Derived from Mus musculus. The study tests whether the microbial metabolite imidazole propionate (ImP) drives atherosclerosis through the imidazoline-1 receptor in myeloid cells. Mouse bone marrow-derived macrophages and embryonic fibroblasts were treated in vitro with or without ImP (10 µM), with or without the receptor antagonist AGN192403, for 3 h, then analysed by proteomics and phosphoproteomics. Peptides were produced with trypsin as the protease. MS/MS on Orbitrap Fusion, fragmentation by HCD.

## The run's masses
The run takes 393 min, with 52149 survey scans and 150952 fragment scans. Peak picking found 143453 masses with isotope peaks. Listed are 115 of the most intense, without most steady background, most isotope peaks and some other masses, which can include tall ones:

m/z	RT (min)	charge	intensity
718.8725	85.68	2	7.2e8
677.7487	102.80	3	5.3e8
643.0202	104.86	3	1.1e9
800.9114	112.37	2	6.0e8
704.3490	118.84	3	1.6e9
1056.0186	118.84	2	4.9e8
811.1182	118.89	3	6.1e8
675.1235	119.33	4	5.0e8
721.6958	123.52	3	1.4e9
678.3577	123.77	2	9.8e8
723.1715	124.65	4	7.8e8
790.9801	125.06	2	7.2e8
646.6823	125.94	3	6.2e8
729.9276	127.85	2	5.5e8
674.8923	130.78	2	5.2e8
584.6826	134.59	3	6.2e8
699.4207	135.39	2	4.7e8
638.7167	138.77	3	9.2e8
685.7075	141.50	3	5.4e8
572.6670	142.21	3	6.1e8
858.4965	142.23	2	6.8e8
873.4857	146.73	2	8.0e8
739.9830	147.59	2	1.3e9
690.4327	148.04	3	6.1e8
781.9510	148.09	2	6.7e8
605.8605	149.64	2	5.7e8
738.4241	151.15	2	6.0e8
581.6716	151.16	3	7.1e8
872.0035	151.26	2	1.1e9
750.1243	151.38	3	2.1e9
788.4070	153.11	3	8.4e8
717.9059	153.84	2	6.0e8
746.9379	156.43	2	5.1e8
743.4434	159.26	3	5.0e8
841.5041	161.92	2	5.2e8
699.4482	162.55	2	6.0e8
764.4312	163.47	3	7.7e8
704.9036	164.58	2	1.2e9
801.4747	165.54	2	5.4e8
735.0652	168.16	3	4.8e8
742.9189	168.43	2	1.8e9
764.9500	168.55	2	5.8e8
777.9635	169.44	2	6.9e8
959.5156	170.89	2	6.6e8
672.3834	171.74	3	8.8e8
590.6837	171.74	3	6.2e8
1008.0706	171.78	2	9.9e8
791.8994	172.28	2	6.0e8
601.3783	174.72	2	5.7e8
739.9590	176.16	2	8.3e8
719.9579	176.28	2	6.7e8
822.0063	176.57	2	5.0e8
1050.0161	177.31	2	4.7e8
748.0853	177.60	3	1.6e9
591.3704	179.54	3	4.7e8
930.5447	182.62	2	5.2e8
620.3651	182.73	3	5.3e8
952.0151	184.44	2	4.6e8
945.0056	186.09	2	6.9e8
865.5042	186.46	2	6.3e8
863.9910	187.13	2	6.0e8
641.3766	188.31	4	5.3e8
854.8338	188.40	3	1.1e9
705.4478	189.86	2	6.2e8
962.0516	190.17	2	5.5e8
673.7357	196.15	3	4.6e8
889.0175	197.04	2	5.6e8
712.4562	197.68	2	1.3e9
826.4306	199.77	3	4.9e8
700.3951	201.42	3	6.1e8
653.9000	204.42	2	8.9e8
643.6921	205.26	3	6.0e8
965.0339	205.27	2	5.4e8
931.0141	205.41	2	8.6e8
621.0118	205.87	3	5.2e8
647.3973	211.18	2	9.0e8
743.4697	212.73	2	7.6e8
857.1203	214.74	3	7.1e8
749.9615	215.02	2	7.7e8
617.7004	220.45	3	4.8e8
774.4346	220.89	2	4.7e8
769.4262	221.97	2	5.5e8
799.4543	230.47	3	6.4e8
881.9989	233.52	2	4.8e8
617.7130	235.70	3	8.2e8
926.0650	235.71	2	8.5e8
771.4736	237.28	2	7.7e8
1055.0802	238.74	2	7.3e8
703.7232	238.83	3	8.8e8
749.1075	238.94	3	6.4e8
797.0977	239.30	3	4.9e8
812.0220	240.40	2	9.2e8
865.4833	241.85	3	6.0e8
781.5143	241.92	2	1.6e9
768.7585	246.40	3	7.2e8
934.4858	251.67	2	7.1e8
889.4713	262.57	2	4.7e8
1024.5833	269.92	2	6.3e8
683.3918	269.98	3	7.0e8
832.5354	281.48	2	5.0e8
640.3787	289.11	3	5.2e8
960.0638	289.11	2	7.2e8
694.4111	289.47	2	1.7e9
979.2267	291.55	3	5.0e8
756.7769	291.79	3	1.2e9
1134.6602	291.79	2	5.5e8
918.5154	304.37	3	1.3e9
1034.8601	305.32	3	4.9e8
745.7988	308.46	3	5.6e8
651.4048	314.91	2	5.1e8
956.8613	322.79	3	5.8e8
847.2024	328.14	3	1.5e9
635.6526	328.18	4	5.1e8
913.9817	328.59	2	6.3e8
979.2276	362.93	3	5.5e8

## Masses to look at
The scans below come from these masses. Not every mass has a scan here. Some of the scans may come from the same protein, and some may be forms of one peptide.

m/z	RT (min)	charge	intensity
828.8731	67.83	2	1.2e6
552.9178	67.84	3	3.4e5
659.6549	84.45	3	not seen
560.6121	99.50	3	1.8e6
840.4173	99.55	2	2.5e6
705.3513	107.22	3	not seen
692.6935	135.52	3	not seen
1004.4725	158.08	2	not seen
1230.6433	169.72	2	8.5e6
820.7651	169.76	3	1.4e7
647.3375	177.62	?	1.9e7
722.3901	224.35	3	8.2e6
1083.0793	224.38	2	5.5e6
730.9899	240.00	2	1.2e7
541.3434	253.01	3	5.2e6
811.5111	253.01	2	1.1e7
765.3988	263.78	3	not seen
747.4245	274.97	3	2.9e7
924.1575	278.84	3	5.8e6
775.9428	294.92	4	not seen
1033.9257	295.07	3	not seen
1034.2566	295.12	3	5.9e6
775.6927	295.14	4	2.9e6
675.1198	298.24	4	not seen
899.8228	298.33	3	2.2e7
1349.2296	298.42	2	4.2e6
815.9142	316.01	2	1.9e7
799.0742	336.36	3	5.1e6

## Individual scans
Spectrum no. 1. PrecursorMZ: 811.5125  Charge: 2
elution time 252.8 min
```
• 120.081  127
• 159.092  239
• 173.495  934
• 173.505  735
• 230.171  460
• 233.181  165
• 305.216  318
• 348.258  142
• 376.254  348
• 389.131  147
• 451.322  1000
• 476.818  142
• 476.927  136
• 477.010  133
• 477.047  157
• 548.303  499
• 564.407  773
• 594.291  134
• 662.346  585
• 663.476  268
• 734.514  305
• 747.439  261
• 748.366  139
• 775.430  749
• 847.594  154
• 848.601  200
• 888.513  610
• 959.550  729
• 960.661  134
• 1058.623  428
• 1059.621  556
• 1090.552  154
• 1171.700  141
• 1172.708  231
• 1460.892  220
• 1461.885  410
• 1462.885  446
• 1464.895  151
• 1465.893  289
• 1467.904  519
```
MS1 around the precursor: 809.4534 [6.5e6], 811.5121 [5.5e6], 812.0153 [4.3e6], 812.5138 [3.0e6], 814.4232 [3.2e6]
Top candidate: [TMTpro]-AGDNILAVLK[TMTpro]
Conf.: 0.99
Protein: Endoplasmic reticulum metallopeptidase 1 (Ermp1, Q3UVK0)
Fragment annotation: y1 +K[TMTpro] at 451.322, y2 +L at 564.407, y3 +V at 663.476, y4 +A at 734.514, y5 +L at 847.594, b1 +[TMTpro]-A at 376.254, b3 +GD at 548.303, b4 +N at 662.346, b5 +I at 775.430, b6 +L at 888.513, b7 +A at 959.550, b8 +V at 1058.623, b9 +L at 1171.700, a1 at 348.258, a5 at 747.439, intact tag at 305.216, b8 13C at 1059.621

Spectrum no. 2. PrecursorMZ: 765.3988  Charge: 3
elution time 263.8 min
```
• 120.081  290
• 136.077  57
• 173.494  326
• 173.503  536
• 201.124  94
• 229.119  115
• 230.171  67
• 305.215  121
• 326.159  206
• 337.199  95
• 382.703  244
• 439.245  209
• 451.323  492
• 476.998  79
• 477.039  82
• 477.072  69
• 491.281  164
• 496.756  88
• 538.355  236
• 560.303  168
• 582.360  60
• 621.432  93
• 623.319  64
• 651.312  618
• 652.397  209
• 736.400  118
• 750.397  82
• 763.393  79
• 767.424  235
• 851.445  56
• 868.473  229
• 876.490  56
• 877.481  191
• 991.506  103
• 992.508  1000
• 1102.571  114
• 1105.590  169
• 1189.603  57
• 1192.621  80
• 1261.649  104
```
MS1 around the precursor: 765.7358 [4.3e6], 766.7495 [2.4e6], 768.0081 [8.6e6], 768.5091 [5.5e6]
Top candidate: [TMTpro]-GEC[Carbamidomethyl]LLDLSSFTDNSK[TMTpro]
Conf.: 0.99
Protein: Retinoblastoma-like protein 1 (Rbl1, Q64701)
Fragment annotation: y1 +K[TMTpro] at 451.323, y2 +S at 538.355, y3 +N at 652.397, y4 +D at 767.424, y5 +T at 868.473, y7 +SF at 1102.571, y8 +S at 1189.603, b2 +[TMTpro]-GE at 491.281, b3 +C[Carbamidomethyl] at 651.312, b5 +LL at 877.481, b6 +D at 992.508, b7 +L at 1105.590, b8 +S at 1192.621, y4-17 at 750.397, y5-17 at 851.445, b9-18 at 1261.649, a3 at 623.319, internal-LS at 201.124, internal-LD at 229.119, immonium F at 120.081, intact tag at 305.215

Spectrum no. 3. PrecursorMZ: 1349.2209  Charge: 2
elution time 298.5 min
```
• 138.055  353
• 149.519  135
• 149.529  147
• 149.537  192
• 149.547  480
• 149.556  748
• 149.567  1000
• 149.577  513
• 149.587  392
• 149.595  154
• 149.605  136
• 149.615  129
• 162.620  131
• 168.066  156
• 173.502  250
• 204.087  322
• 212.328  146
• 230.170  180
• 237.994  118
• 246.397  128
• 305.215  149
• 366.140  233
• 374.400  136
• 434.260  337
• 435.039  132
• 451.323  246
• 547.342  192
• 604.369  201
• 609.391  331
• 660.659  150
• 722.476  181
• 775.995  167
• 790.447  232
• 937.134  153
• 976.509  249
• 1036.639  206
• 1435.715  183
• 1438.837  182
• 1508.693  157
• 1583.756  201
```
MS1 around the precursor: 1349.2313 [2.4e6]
Top candidate: [TMTpro]-EIGWADVGGWTGQGGSILGTK[TMTpro]
Conf.: 0.90
Protein: ATP-dependent 6-phosphofructokinase, platelet type (Pfkp, Q9WUA3)
Fragment annotation: y1 +K[TMTpro] at 451.323, y3 +GT at 609.391, y4 +L at 722.476, y8 at 1036.639, b1 +[TMTpro]-E at 434.260, b2 +I at 547.342, b3 +G at 604.369, b4 +W at 790.447, b6 +AD at 976.509, intact tag at 305.215

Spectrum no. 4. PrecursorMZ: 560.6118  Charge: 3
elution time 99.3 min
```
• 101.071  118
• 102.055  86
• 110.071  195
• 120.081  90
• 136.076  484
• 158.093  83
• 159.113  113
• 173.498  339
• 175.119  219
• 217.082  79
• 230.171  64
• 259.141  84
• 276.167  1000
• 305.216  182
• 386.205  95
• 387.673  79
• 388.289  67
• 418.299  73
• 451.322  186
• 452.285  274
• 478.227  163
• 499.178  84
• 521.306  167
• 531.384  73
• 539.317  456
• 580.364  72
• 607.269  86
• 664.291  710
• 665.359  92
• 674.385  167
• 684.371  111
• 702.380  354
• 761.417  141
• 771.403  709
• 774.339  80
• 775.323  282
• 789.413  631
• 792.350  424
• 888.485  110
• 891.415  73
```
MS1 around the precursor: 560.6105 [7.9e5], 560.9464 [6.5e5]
Top candidate: [TMTpro]-FSYSVQGESDTR
Conf.: 0.99
Protein: BRCA2 and CDKN1A-interacting protein (Bccip, Q9CWI3)
Fragment annotation: y1 +R at 175.119, y2 +T at 276.167, y4 +SD at 478.227, y5 +E at 607.269, y6 +G at 664.291, y7 +Q at 792.350, y8 +V at 891.415, b1 +[TMTpro]-F at 452.285, b2 +S at 539.317, b3 +Y at 702.380, b4 +S at 789.413, b5 +V at 888.485, y1-17 at 158.093, y2-17 at 259.141, y7-18 at 774.339, y7-17 at 775.323, y7-18(2+) at 387.673, b2-18 at 521.306, b3-18 at 684.371, b4-18 at 771.403, a3 at 674.385, a4 at 761.417, internal-ES at 217.082, immonium Q at 101.071, immonium E at 102.055, immonium F at 120.081, immonium Y at 136.076, intact tag at 305.216

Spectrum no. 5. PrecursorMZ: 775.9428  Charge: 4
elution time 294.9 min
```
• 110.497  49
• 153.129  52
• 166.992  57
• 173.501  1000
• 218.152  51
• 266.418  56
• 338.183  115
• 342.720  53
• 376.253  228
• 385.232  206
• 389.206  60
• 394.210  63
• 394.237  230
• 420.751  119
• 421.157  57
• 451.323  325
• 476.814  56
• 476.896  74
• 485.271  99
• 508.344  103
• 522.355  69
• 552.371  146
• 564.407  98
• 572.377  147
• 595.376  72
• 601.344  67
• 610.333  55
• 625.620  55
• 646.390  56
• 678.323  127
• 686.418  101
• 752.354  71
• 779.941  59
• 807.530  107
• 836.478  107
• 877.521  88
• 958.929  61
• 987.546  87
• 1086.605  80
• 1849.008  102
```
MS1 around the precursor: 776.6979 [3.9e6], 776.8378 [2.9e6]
Top candidate: [TMTpro]-APVNTAELTNLLMQQNHIGSVIK[TMTpro] via the M+1 peak
Conf.: 0.85
Not ruled out: [TMTpro]-APVNTAELTN[Deamidated]LLMQQNHIGSVIK[TMTpro] 0.05
Protein: BRCA2 and CDKN1A-interacting protein (Bccip, Q9CWI3)
Fragment annotation (best match): y1 +K[TMTpro] at 451.323, y2 +I at 564.407, y5 +GSV at 807.530, y11(2+) at 779.941, y12(2+) +L at 836.478, b1 +[TMTpro]-A at 376.253, b3 +PV at 572.377, b4 +N at 686.418, b7 +TAE at 987.546

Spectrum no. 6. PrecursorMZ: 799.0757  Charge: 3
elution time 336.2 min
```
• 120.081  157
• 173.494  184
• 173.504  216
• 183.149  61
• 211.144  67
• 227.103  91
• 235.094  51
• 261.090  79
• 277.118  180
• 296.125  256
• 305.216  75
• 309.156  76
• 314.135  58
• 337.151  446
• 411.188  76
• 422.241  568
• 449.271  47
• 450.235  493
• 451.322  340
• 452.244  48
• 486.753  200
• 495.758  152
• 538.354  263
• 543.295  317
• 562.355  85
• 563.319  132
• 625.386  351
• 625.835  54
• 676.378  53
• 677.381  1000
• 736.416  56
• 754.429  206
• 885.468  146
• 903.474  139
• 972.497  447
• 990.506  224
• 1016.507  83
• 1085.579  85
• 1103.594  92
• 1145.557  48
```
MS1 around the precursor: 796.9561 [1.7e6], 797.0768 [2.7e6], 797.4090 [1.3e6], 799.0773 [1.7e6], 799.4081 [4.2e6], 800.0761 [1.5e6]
Top candidate: [TMTpro]-GSLDPESIFEMMESSK[TMTpro]
Conf.: 0.99
Protein: Exosome complex exonuclease RRP42 (Exosc7, Q9D0M0)
Fragment annotation: y1 +K[TMTpro] at 451.322, y2 +S at 538.354, y3 +S at 625.386, y4 +E at 754.429, y5 +M at 885.468, y6 +M at 1016.507, y7 +E at 1145.557, b2 +[TMTpro]-GS at 449.271, b3 +L at 562.355, b4 +D at 677.381, b6 +PE at 903.474, b7 +S at 990.506, b8 +I at 1103.594, y4-18 at 736.416, b7-18 at 972.497, b8-18 at 1085.579, internal-PE at 227.103, internal-EM at 261.090, internal-FE at 277.118, internal-PES-18 at 296.125, internal-PES at 314.135, immonium F at 120.081, intact tag at 305.216

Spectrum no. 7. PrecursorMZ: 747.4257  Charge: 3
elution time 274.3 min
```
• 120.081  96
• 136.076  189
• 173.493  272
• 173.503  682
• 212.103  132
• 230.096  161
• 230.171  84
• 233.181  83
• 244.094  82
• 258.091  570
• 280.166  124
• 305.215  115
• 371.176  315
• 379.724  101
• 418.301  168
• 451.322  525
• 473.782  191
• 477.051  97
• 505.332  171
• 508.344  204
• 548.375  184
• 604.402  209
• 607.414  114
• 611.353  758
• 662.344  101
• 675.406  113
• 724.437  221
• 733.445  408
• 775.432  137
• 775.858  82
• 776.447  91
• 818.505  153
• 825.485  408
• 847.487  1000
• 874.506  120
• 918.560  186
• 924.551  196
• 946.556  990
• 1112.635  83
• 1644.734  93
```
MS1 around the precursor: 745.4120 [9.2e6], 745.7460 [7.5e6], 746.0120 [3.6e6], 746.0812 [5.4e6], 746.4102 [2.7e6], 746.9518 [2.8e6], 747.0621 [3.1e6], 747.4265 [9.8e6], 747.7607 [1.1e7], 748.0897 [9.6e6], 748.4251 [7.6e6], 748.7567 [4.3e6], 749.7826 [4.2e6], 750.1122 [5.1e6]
Top candidate: [TMTpro]-LSVENVPC[Carbamidomethyl]IVTLC[Carbamidomethyl]K[TMTpro]
Conf.: 0.99
Protein: Exosome complex exonuclease RRP42 (Exosc7, Q9D0M0)
Fragment annotation: y1 +K[TMTpro] at 451.322, y2 +C[Carbamidomethyl] at 611.353, y3 +L at 724.437, y4 +T at 825.485, y5 +V at 924.551, b1 +[TMTpro]-L at 418.301, b2 +S at 505.332, b3 +V at 604.402, b4 +E at 733.445, b5 +N at 847.487, b6 +V at 946.556, a6 at 918.560, internal-PC[Carbamidomethyl]-28 at 230.096, internal-EN at 244.094, internal-PC[Carbamidomethyl] at 258.091, internal-PC[Carbamidomethyl]I at 371.176, intact tag at 305.215
Probable second peptide in the scan: [TMTpro]-DGVVTIGC[Carbamidomethyl]IGFPNVGK[TMTpro], 3+, precursor 747.76. Ions: y2 at 508.344, y3 at 607.414, b4 at 675.406, b5 at 776.447, y5 at 818.505

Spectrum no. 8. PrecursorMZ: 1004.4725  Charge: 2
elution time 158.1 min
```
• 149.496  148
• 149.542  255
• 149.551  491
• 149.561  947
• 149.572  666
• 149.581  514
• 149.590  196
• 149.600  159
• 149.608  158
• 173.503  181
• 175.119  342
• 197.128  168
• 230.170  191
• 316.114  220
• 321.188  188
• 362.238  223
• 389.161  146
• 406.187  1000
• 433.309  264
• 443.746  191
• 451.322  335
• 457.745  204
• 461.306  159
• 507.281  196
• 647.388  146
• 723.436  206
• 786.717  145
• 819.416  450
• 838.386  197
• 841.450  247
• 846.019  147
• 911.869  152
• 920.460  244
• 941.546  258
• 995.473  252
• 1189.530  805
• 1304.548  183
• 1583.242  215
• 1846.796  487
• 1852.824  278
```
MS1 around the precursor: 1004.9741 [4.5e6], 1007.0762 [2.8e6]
Top candidate: [TMTpro]-GVNEDTYSGFLDC[Carbamidomethyl]AR
Conf.: 0.99
Protein: Mitochondrial glutamate carrier 1 (Slc25a22, Q9D6M3)
Fragment annotation: y1 +R at 175.119, y3 +C[Carbamidomethyl]A at 406.187, y7 at 838.386, y10 +TYS at 1189.530, y11 +D at 1304.548, b1 +[TMTpro]-G at 362.238, b2 +V at 461.306, b5 +NED at 819.416, b6 +T at 920.460, y3-17 at 389.161, a2 at 433.309, p-18(2+) at 995.473

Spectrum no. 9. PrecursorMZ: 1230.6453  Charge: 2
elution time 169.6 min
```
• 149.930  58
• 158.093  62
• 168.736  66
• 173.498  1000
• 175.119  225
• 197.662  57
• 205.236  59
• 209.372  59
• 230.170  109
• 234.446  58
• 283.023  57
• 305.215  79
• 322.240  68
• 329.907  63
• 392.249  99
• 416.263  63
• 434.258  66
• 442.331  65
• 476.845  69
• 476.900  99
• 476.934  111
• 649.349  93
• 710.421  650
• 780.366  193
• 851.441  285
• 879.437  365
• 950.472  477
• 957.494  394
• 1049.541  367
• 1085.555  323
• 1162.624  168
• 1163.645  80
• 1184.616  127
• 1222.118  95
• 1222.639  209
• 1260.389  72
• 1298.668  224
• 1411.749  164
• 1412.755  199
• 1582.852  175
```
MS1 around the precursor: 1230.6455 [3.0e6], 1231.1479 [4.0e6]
Top candidate: [TMTpro]-SNC[Carbamidomethyl]NVAVINVGAPAAGMNAAVR
Conf.: 0.99
Protein: ATP-dependent 6-phosphofructokinase, platelet type (Pfkp, Q9WUA3)
Fragment annotation: y1 +R at 175.119, y4 +AAV at 416.263, y10 at 957.494, y12 +GA at 1085.555, y13 +V at 1184.616, y14 +N at 1298.668, y15 +I at 1411.749, b1 +[TMTpro]-S at 392.249, b4 +NC[Carbamidomethyl]N at 780.366, b5 +V at 879.437, b6 +A at 950.472, b7 +V at 1049.541, b8 +I at 1162.624, y1-17 at 158.093, b13-18 at 1582.852, a5 at 851.441, intact tag at 305.215, y15 13C at 1412.755

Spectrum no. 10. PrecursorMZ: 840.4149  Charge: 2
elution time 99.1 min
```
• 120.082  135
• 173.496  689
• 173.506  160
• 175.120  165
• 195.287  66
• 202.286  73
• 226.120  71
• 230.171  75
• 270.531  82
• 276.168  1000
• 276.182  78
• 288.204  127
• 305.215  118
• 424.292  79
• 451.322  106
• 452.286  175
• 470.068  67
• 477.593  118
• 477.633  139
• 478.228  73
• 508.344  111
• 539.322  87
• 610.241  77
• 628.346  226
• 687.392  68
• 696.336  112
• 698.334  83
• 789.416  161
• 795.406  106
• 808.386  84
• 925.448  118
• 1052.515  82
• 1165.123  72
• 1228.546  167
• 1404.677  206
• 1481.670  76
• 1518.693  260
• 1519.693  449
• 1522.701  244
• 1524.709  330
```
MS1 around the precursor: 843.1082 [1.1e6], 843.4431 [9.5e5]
The same neutral mass as scan 4, at another charge and at about the same time. The peaks in common include that scan's b1, b2, b4, y1, y2 and y4.
Top candidate: [TMTpro]-FSYSVQGESDTR
Conf.: 0.99
Protein: BRCA2 and CDKN1A-interacting protein (Bccip, Q9CWI3)
Fragment annotation: y1 +R at 175.120, y2 +T at 276.168, y4 +SD at 478.228, y11 at 1228.546, b1 +[TMTpro]-F at 452.286, b2 +S at 539.322, b4 +YS at 789.416, b10 at 1404.677, a1 at 424.292, immonium F at 120.082, intact tag at 305.215

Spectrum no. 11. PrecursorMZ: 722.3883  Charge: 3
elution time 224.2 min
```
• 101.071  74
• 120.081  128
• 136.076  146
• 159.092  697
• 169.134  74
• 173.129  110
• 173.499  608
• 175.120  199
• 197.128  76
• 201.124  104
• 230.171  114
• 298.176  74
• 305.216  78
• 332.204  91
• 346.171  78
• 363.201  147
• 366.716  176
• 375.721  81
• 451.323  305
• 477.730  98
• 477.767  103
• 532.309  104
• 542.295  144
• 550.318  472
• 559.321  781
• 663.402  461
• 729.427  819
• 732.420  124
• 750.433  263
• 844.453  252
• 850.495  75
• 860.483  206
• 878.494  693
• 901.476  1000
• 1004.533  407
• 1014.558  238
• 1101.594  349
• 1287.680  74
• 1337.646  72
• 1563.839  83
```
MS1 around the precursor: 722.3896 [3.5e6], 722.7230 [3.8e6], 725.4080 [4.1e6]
Top candidate: [TMTpro]-GSTLSQWSLGN[Deamidated]GIPVTSR
Conf.: 0.99
Protein: Endoplasmic reticulum metallopeptidase 1 (Ermp1, Q3UVK0)
Fragment annotation: y1 +R at 175.120, y3 +TS at 363.201, y5 +PV at 559.321, y7 +GI at 729.427, y8 +N[Deamidated] at 844.453, y9 +G at 901.476, y10 +L at 1014.558, y11 +S at 1101.594, y12 +W at 1287.680, b3 +[TMTpro]-GST at 550.318, b4 +L at 663.402, b5 +S at 750.433, b6 +Q at 878.494, y3-17 at 346.171, y5-17 at 542.295, b3-18 at 532.309, b5-18 at 732.420, b6-18 at 860.483, a6 at 850.495, internal-PV-28 at 169.134, internal-LS-28 at 173.129, internal-PV at 197.128, internal-LS at 201.124, internal-PVT at 298.176, immonium Q at 101.071, immonium W at 159.092, intact tag at 305.216

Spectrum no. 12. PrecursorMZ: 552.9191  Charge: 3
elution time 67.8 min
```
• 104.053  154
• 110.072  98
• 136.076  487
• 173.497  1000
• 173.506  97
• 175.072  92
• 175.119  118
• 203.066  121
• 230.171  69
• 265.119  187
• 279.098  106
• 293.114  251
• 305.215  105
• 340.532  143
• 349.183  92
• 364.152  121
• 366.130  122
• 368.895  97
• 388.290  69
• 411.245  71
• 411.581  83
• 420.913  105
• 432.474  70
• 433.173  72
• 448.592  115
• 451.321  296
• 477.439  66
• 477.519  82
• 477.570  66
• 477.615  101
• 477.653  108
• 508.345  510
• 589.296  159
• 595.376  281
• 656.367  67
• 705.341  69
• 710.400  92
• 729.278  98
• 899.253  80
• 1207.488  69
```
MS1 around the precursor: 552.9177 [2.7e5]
Top candidate: YEASYDMSDSGK[TMTpro]
Conf.: 0.99
Protein: ATP-dependent 6-phosphofructokinase, platelet type (Pfkp, Q9WUA3)
Fragment annotation: y1 +K[TMTpro] at 451.321, y2 +G at 508.345, y3 +S at 595.376, y4 +D at 710.400, b2 +YE at 293.114, b3 +A at 364.152, b6 +SYD at 729.278, b4-18 at 433.173, a2 at 265.119, internal-SD-28 at 175.072, internal-SD at 203.066, internal-YD at 279.098, internal-SYD at 366.130, immonium M at 104.053, immonium Y at 136.076, intact tag at 305.215

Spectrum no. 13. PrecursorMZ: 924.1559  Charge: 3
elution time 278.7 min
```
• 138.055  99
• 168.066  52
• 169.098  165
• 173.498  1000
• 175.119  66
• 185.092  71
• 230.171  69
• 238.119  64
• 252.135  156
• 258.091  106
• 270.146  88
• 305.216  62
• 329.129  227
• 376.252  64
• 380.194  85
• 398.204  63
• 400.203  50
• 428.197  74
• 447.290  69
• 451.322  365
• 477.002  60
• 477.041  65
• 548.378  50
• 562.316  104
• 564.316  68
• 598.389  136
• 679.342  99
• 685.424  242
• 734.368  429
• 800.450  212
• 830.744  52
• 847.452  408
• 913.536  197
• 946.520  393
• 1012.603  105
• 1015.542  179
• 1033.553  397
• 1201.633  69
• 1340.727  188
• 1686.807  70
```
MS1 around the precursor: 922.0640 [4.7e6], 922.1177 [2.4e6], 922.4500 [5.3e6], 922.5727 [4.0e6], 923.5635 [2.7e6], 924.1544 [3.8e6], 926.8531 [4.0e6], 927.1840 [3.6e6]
Top candidate: [TMTpro]-AADGDLVSPATQPC[Carbamidomethyl]AVLDSFK[TMTpro]
Conf.: 0.99
Protein: Gamma-taxilin (Txlng, Q8BHN1)
Fragment annotation: y1 +K[TMTpro] at 451.322, y2 +F at 598.389, y3 +S at 685.424, y4 +D at 800.450, y5 +L at 913.536, y6 +V at 1012.603, y9 +PC[Carbamidomethyl]A at 1340.727, b1 +[TMTpro]-A at 376.252, b2 +A at 447.290, b3 +D at 562.316, b5 +GD at 734.368, b6 +L at 847.452, b7 +V at 946.520, b8 +S at 1033.553, b10 +PA at 1201.633, b8-18 at 1015.542, internal-PA at 169.098, internal-SP at 185.092, internal-PAT-18 at 252.135, internal-PC[Carbamidomethyl] at 258.091, internal-PAT at 270.146, internal-PC[Carbamidomethyl]A at 329.129, internal-PATQ at 398.204, internal-PC[Carbamidomethyl]AV at 428.197, intact tag at 305.216

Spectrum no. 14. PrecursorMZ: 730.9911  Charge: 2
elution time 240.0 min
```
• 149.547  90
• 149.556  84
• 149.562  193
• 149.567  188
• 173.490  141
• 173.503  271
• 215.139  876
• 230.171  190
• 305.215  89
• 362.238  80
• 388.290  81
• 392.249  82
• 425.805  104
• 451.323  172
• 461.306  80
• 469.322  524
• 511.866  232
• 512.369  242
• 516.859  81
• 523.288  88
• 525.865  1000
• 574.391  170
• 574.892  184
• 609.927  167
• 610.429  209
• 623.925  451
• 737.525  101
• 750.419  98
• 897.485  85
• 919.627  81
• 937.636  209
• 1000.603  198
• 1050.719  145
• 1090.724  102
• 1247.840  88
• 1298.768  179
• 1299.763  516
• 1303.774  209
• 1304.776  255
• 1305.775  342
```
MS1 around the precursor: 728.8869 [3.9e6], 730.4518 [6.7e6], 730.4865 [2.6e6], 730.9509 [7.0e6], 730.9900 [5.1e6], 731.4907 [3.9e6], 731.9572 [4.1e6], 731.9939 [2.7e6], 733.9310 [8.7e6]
Top candidate: [TMTpro]-K[TMTpro]LSLPVPV
Conf.: 0.99
Protein: ER lumen protein-retaining receptor 3 (Kdelr3, Q8R1L4)
Fragment annotation: y2 +PV at 215.139, b1 +[TMTpro]-K[TMTpro] at 737.525, b3 +LS at 937.636, b4 +L at 1050.719, b4(2+) at 525.865, b5(2+) +P at 574.391, b6(2+) +V at 623.925, b3-18 at 919.627, b4-18(2+) at 516.859, intact tag at 305.215, b5(2+) 13C at 574.892

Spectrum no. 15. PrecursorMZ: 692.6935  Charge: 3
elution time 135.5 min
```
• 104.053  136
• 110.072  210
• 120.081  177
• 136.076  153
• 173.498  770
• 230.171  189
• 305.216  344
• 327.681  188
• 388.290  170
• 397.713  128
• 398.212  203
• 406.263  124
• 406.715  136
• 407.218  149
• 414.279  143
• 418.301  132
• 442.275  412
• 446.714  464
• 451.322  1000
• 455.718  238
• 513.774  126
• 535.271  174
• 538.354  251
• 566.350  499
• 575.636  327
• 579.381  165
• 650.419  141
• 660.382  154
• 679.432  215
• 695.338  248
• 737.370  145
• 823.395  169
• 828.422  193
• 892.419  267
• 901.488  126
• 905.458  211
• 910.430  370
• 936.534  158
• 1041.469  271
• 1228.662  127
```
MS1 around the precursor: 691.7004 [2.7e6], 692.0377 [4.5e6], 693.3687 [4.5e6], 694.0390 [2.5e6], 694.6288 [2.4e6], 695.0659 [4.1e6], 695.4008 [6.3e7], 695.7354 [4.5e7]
Top candidate: [TMTpro]-TC[Carbamidomethyl]EQSMVEQLDK[TMTpro]
Conf.: 0.99
Protein: BRCA2 and CDKN1A-interacting protein (Bccip, Q9CWI3)
Fragment annotation: y1 +K[TMTpro] at 451.322, y2 +D at 566.350, y3 +L at 679.432, y5 +EQ at 936.534, b1 +[TMTpro]-T at 406.263, b3 +C[Carbamidomethyl]E at 695.338, b4 +Q at 823.395, b5 +S at 910.430, b6 +M at 1041.469, b5-18 at 892.419, immonium M at 104.053, intact tag at 305.216

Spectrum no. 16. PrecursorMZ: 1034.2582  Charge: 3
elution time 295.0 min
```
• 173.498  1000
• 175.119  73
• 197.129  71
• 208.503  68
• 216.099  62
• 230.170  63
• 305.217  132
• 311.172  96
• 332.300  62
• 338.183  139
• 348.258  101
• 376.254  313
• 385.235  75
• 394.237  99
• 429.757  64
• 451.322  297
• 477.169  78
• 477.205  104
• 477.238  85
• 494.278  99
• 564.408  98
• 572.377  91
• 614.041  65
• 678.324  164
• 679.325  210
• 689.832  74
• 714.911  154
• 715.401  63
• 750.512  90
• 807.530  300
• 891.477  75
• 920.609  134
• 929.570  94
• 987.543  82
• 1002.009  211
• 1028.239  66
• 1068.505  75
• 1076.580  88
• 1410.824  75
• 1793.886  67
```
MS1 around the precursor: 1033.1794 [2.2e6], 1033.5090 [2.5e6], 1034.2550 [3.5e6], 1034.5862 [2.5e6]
Top candidate: [TMTpro]-APVNTAELTNLLMQQNHIGSVIK[TMTpro] via the M+1 peak
Conf.: 0.90
Protein: BRCA2 and CDKN1A-interacting protein (Bccip, Q9CWI3)
Fragment annotation: y1 +K[TMTpro] at 451.322, y2 +I at 564.408, y4 +SV at 750.512, y5 +G at 807.530, y6 +I at 920.609, b1 +[TMTpro]-A at 376.254, b3 +PV at 572.377, b7 at 987.543, y10-17 at 1410.824, a1 at 348.258, p-17(3+) at 1028.239, internal-PVN at 311.172, intact tag at 305.217

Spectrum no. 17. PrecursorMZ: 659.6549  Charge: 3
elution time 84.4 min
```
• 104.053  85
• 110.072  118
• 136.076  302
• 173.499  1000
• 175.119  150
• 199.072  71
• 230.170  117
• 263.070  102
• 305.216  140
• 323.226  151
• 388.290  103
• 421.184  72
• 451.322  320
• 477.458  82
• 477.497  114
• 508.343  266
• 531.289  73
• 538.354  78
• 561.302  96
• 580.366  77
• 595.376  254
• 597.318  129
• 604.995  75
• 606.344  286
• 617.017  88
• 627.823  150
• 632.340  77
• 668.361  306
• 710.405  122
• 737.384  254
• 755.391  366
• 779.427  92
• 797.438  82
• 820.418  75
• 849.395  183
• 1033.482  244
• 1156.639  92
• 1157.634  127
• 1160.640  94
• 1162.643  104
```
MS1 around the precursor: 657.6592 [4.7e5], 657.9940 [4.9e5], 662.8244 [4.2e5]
Relative to scan 12, this peptide measures about 320.21 Da heavier. The peaks in common include scan 12's y1, y2, y3 and y4.
Top candidate: [TMTpro]-YEASYDM[Oxidation]SDSGK[TMTpro]
Conf.: 0.99
Protein: ATP-dependent 6-phosphofructokinase, platelet type (Pfkp, Q9WUA3)
Fragment annotation: y1 +K[TMTpro] at 451.322, y2 +G at 508.343, y3 +S at 595.376, y4 +D at 710.405, y5 +S at 797.438, b2 +[TMTpro]-YE at 597.318, b3 +A at 668.361, b4 +S at 755.391, b6 +YD at 1033.482, y5-18 at 779.427, b4-18 at 737.384, internal-DM[Oxidation] at 263.070, immonium M at 104.053, immonium Y at 136.076, intact tag at 305.216

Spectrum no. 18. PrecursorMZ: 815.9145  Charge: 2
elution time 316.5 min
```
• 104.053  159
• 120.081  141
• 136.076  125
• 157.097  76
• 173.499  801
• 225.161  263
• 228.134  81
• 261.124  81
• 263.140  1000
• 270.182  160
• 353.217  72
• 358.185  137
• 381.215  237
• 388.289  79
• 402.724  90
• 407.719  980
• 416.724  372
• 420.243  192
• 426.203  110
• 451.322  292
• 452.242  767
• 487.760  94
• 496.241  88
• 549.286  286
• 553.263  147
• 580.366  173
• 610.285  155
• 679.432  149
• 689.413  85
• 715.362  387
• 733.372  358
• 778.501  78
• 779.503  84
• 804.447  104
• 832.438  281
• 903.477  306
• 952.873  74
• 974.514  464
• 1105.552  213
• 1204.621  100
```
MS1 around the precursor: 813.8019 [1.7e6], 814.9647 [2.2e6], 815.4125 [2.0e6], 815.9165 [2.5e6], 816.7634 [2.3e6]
Top candidate: no reliable match

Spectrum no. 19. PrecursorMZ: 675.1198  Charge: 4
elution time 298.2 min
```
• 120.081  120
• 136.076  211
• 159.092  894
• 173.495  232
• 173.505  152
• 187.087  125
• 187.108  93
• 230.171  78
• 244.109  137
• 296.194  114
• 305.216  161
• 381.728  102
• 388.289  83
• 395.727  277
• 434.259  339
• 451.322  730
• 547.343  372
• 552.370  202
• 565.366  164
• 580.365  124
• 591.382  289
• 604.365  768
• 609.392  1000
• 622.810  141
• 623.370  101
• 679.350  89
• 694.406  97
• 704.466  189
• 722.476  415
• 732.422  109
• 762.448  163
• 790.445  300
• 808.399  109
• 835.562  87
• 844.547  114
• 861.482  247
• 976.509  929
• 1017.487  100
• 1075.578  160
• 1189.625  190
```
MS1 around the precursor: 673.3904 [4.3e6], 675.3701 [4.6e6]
Same neutral mass as scan 3, at another charge and at about the same time. Recurring here: that scan's b1, b2, b3, b4, b6, y1, y3 and y4.
Top candidate: [TMTpro]-EIGWADVGGWTGQGGSILGTK[TMTpro]
Conf.: 0.99
Protein: ATP-dependent 6-phosphofructokinase, platelet type (Pfkp, Q9WUA3)
Fragment annotation: y1 +K[TMTpro] at 451.322, y2 +T at 552.370, y3 +G at 609.392, y4 +L at 722.476, y5 +I at 835.562, b1 +[TMTpro]-E at 434.259, b2 +I at 547.343, b3 +G at 604.365, b4 +W at 790.445, b5 +A at 861.482, b6 +D at 976.509, b7 +V at 1075.578, b9 +GG at 1189.625, y3-18 at 591.382, y3-18(2+) at 296.194, y4-18 at 704.466, a4 at 762.448, internal-GW at 244.109, immonium W at 159.092, intact tag at 305.216

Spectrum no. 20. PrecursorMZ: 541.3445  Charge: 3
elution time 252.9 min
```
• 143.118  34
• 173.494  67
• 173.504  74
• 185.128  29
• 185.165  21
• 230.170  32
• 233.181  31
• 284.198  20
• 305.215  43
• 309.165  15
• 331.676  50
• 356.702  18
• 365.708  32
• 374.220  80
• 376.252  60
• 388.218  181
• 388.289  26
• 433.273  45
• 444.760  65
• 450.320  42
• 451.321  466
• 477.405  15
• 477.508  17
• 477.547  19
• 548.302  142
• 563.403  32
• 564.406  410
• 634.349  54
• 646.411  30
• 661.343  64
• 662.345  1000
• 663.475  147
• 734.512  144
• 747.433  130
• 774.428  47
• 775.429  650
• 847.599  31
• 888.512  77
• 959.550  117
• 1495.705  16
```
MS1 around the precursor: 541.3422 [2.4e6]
The same neutral mass as scan 1, at another charge and at about the same time. Shared peaks include scan 1's b5, b6, b7, y1, y2, y3, y4 and y5.
Top candidate: [TMTpro]-AGDNILAVLK[TMTpro]
Conf.: 0.99
Protein: Endoplasmic reticulum metallopeptidase 1 (Ermp1, Q3UVK0)
Fragment annotation: y1 +K[TMTpro] at 451.321, y2 +L at 564.406, y3 +V at 663.475, y4 +A at 734.512, y5 +L at 847.599, b1 +[TMTpro]-A at 376.252, b2 +G at 433.273, b3 +D at 548.302, b4 +N at 662.345, b5 +I at 775.429, b6 +L at 888.512, b7 +A at 959.550, a4 at 634.349, a5 at 747.433, internal-LA at 185.128, internal-LAV at 284.198, intact tag at 305.215

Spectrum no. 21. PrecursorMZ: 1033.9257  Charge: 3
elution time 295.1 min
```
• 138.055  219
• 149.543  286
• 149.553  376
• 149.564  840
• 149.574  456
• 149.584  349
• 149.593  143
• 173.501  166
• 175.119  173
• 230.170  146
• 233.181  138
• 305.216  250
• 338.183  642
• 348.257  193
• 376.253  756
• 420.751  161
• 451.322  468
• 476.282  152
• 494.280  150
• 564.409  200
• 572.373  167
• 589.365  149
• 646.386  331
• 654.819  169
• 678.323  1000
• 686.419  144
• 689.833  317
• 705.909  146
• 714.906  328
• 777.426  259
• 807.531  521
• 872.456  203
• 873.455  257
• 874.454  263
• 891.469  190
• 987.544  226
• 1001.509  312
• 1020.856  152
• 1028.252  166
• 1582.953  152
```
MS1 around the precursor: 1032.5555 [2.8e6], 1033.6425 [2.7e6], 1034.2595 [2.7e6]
Top candidate: [TMTpro]-APVNTAELTNLLMQQNHIGSVIK[TMTpro]
Conf.: 0.90
Protein: BRCA2 and CDKN1A-interacting protein (Bccip, Q9CWI3)
Fragment annotation: y1 +K[TMTpro] at 451.322, y2 +I at 564.409, y5 +GSV at 807.531, b1 +[TMTpro]-A at 376.253, b3 +PV at 572.373, b4 +N at 686.419, b7 +TAE at 987.544, y10-17(2+) at 705.909, a1 at 348.257, p-17(3+) at 1028.252, intact tag at 305.216
Probable second peptide in the scan: [TMTpro]-GNLGMNC[Carbamidomethyl]QQALQTLIQETDPGADYR, 3+, precursor 1033.17. Ions: y1 at 175.119, y2 at 338.183, b2 at 476.282, b3 at 589.365, b4 at 646.386, y6 at 678.323, b5 at 777.426, b6 at 891.469

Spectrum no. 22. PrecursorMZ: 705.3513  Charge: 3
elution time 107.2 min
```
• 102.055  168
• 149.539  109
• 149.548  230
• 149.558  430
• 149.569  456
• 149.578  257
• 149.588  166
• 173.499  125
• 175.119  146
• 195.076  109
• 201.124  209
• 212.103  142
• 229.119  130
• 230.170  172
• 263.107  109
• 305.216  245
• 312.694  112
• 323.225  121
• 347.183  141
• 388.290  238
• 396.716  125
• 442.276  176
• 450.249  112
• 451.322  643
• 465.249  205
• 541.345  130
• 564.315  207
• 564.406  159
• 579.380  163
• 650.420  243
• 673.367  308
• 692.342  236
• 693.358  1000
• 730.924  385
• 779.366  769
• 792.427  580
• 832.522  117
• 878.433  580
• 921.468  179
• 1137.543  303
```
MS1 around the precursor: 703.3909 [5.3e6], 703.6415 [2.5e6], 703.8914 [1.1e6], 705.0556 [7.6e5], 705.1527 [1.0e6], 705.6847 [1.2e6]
Top candidate: [TMTpro]-C[Carbamidomethyl]VEVETDVVSNTSGSAR
Conf.: 0.99
Protein: Exosome complex exonuclease RRP42 (Exosc7, Q9D0M0)
Fragment annotation: y1 +R at 175.119, y8 at 779.366, y9 +V at 878.433, b1 +[TMTpro]-C[Carbamidomethyl] at 465.249, b2 +V at 564.315, b3 +E at 693.358, b4 +V at 792.427, b5 +E at 921.468, b7 +TD at 1137.543, internal-VE-28 at 201.124, internal-VE at 229.119, immonium E at 102.055, intact tag at 305.216

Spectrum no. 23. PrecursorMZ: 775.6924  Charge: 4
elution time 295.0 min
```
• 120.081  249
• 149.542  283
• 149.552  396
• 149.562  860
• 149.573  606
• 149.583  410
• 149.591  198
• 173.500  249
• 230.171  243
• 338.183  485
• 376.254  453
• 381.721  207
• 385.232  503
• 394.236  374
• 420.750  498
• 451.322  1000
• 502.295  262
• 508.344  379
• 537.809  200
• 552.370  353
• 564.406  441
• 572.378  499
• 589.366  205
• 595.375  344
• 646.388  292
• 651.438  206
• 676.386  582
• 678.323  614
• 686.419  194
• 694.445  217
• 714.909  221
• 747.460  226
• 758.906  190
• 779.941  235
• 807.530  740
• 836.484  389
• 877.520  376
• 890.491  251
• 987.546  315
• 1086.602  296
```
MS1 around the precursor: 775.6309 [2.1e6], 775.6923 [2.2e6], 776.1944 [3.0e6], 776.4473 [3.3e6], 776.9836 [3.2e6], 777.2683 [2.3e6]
Same neutral mass as scan 21, at another charge and at about the same time. Recurring here: that scan's b1, b3, b4, b7, y1, y2 and y5.
Top candidate: [TMTpro]-APVNTAELTNLLMQQNHIGSVIK[TMTpro]
Conf.: 0.90
Protein: BRCA2 and CDKN1A-interacting protein (Bccip, Q9CWI3)
Fragment annotation: y1 +K[TMTpro] at 451.322, y2 +I at 564.406, y5 +GSV at 807.530, y11(2+) at 779.941, y12(2+) +L at 836.484, b1 +[TMTpro]-A at 376.254, b3 +PV at 572.378, b4 +N at 686.419, b7 +TAE at 987.546

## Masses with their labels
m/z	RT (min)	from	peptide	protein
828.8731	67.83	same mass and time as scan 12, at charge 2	YEASYDMSDSGK[TMTpro]	Pfkp
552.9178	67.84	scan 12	YEASYDMSDSGK[TMTpro]	Pfkp
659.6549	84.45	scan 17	[TMTpro]-YEASYDM[Oxidation]SDSGK[TMTpro]	Pfkp
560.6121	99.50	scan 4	[TMTpro]-FSYSVQGESDTR	Bccip
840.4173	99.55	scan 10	[TMTpro]-FSYSVQGESDTR	Bccip
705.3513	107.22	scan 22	[TMTpro]-C[Carbamidomethyl]VEVETDVVSNTSGSAR	Exosc7
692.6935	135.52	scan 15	[TMTpro]-TC[Carbamidomethyl]EQSMVEQLDK[TMTpro]	Bccip
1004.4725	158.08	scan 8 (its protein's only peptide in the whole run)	[TMTpro]-GVNEDTYSGFLDC[Carbamidomethyl]AR	Slc25a22 (rests on one peptide)
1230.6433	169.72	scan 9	[TMTpro]-SNC[Carbamidomethyl]NVAVINVGAPAAGMNAAVR	Pfkp
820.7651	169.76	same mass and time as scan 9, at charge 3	[TMTpro]-SNC[Carbamidomethyl]NVAVINVGAPAAGMNAAVR	Pfkp
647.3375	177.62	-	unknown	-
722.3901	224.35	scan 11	[TMTpro]-GSTLSQWSLGN[Deamidated]GIPVTSR	Ermp1
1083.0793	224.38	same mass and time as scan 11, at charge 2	[TMTpro]-GSTLSQWSLGN[Deamidated]GIPVTSR	Ermp1
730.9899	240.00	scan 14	[TMTpro]-K[TMTpro]LSLPVPV	Kdelr3
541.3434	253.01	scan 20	[TMTpro]-AGDNILAVLK[TMTpro]	Ermp1
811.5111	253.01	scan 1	[TMTpro]-AGDNILAVLK[TMTpro]	Ermp1
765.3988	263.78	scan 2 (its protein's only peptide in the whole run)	[TMTpro]-GEC[Carbamidomethyl]LLDLSSFTDNSK[TMTpro]	Rbl1 (rests on one peptide)
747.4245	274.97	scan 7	[TMTpro]-LSVENVPC[Carbamidomethyl]IVTLC[Carbamidomethyl]K[TMTpro]	Exosc7
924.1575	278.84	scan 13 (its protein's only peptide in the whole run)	[TMTpro]-AADGDLVSPATQPC[Carbamidomethyl]AVLDSFK[TMTpro]	Txlng (rests on one peptide)
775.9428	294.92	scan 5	[TMTpro]-APVNTAELTNLLMQQNHIGSVIK[TMTpro] via the M+1 peak	Bccip
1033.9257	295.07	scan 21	[TMTpro]-APVNTAELTNLLMQQNHIGSVIK[TMTpro]	Bccip
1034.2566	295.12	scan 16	[TMTpro]-APVNTAELTNLLMQQNHIGSVIK[TMTpro] via the M+1 peak	Bccip
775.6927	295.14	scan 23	[TMTpro]-APVNTAELTNLLMQQNHIGSVIK[TMTpro]	Bccip
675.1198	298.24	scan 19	[TMTpro]-EIGWADVGGWTGQGGSILGTK[TMTpro]	Pfkp
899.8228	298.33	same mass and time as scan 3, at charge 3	[TMTpro]-EIGWADVGGWTGQGGSILGTK[TMTpro]	Pfkp
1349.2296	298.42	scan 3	[TMTpro]-EIGWADVGGWTGQGGSILGTK[TMTpro]	Pfkp
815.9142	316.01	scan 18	unknown	-
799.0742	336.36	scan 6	[TMTpro]-GSLDPESIFEMMESSK[TMTpro]	Exosc7

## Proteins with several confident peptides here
- Scans 1, 11 and 20: 2 peptides of Endoplasmic reticulum metallopeptidase 1 (Ermp1, Q3UVK0). These scans cover residues 365-374 and 803-820 of its 898 residues.
- Scans 3, 9, 12, 17 and 19: 3 peptides of ATP-dependent 6-phosphofructokinase, platelet type (Pfkp, Q9WUA3). These scans cover residues 408-429, 459-479 and 763-774 of its 784 residues.
- Scans 4, 5, 10, 15, 16, 21 and 23: 3 peptides of BRCA2 and CDKN1A-interacting protein (Bccip, Q9CWI3). These scans cover residues 87-109, 158-169 and 266-277 of its 316 residues.
- Scans 6, 7 and 22: 3 peptides of Exosome complex exonuclease RRP42 (Exosc7, Q9D0M0). These scans cover residues 34-50, 192-205 and 245-260 of its 291 residues.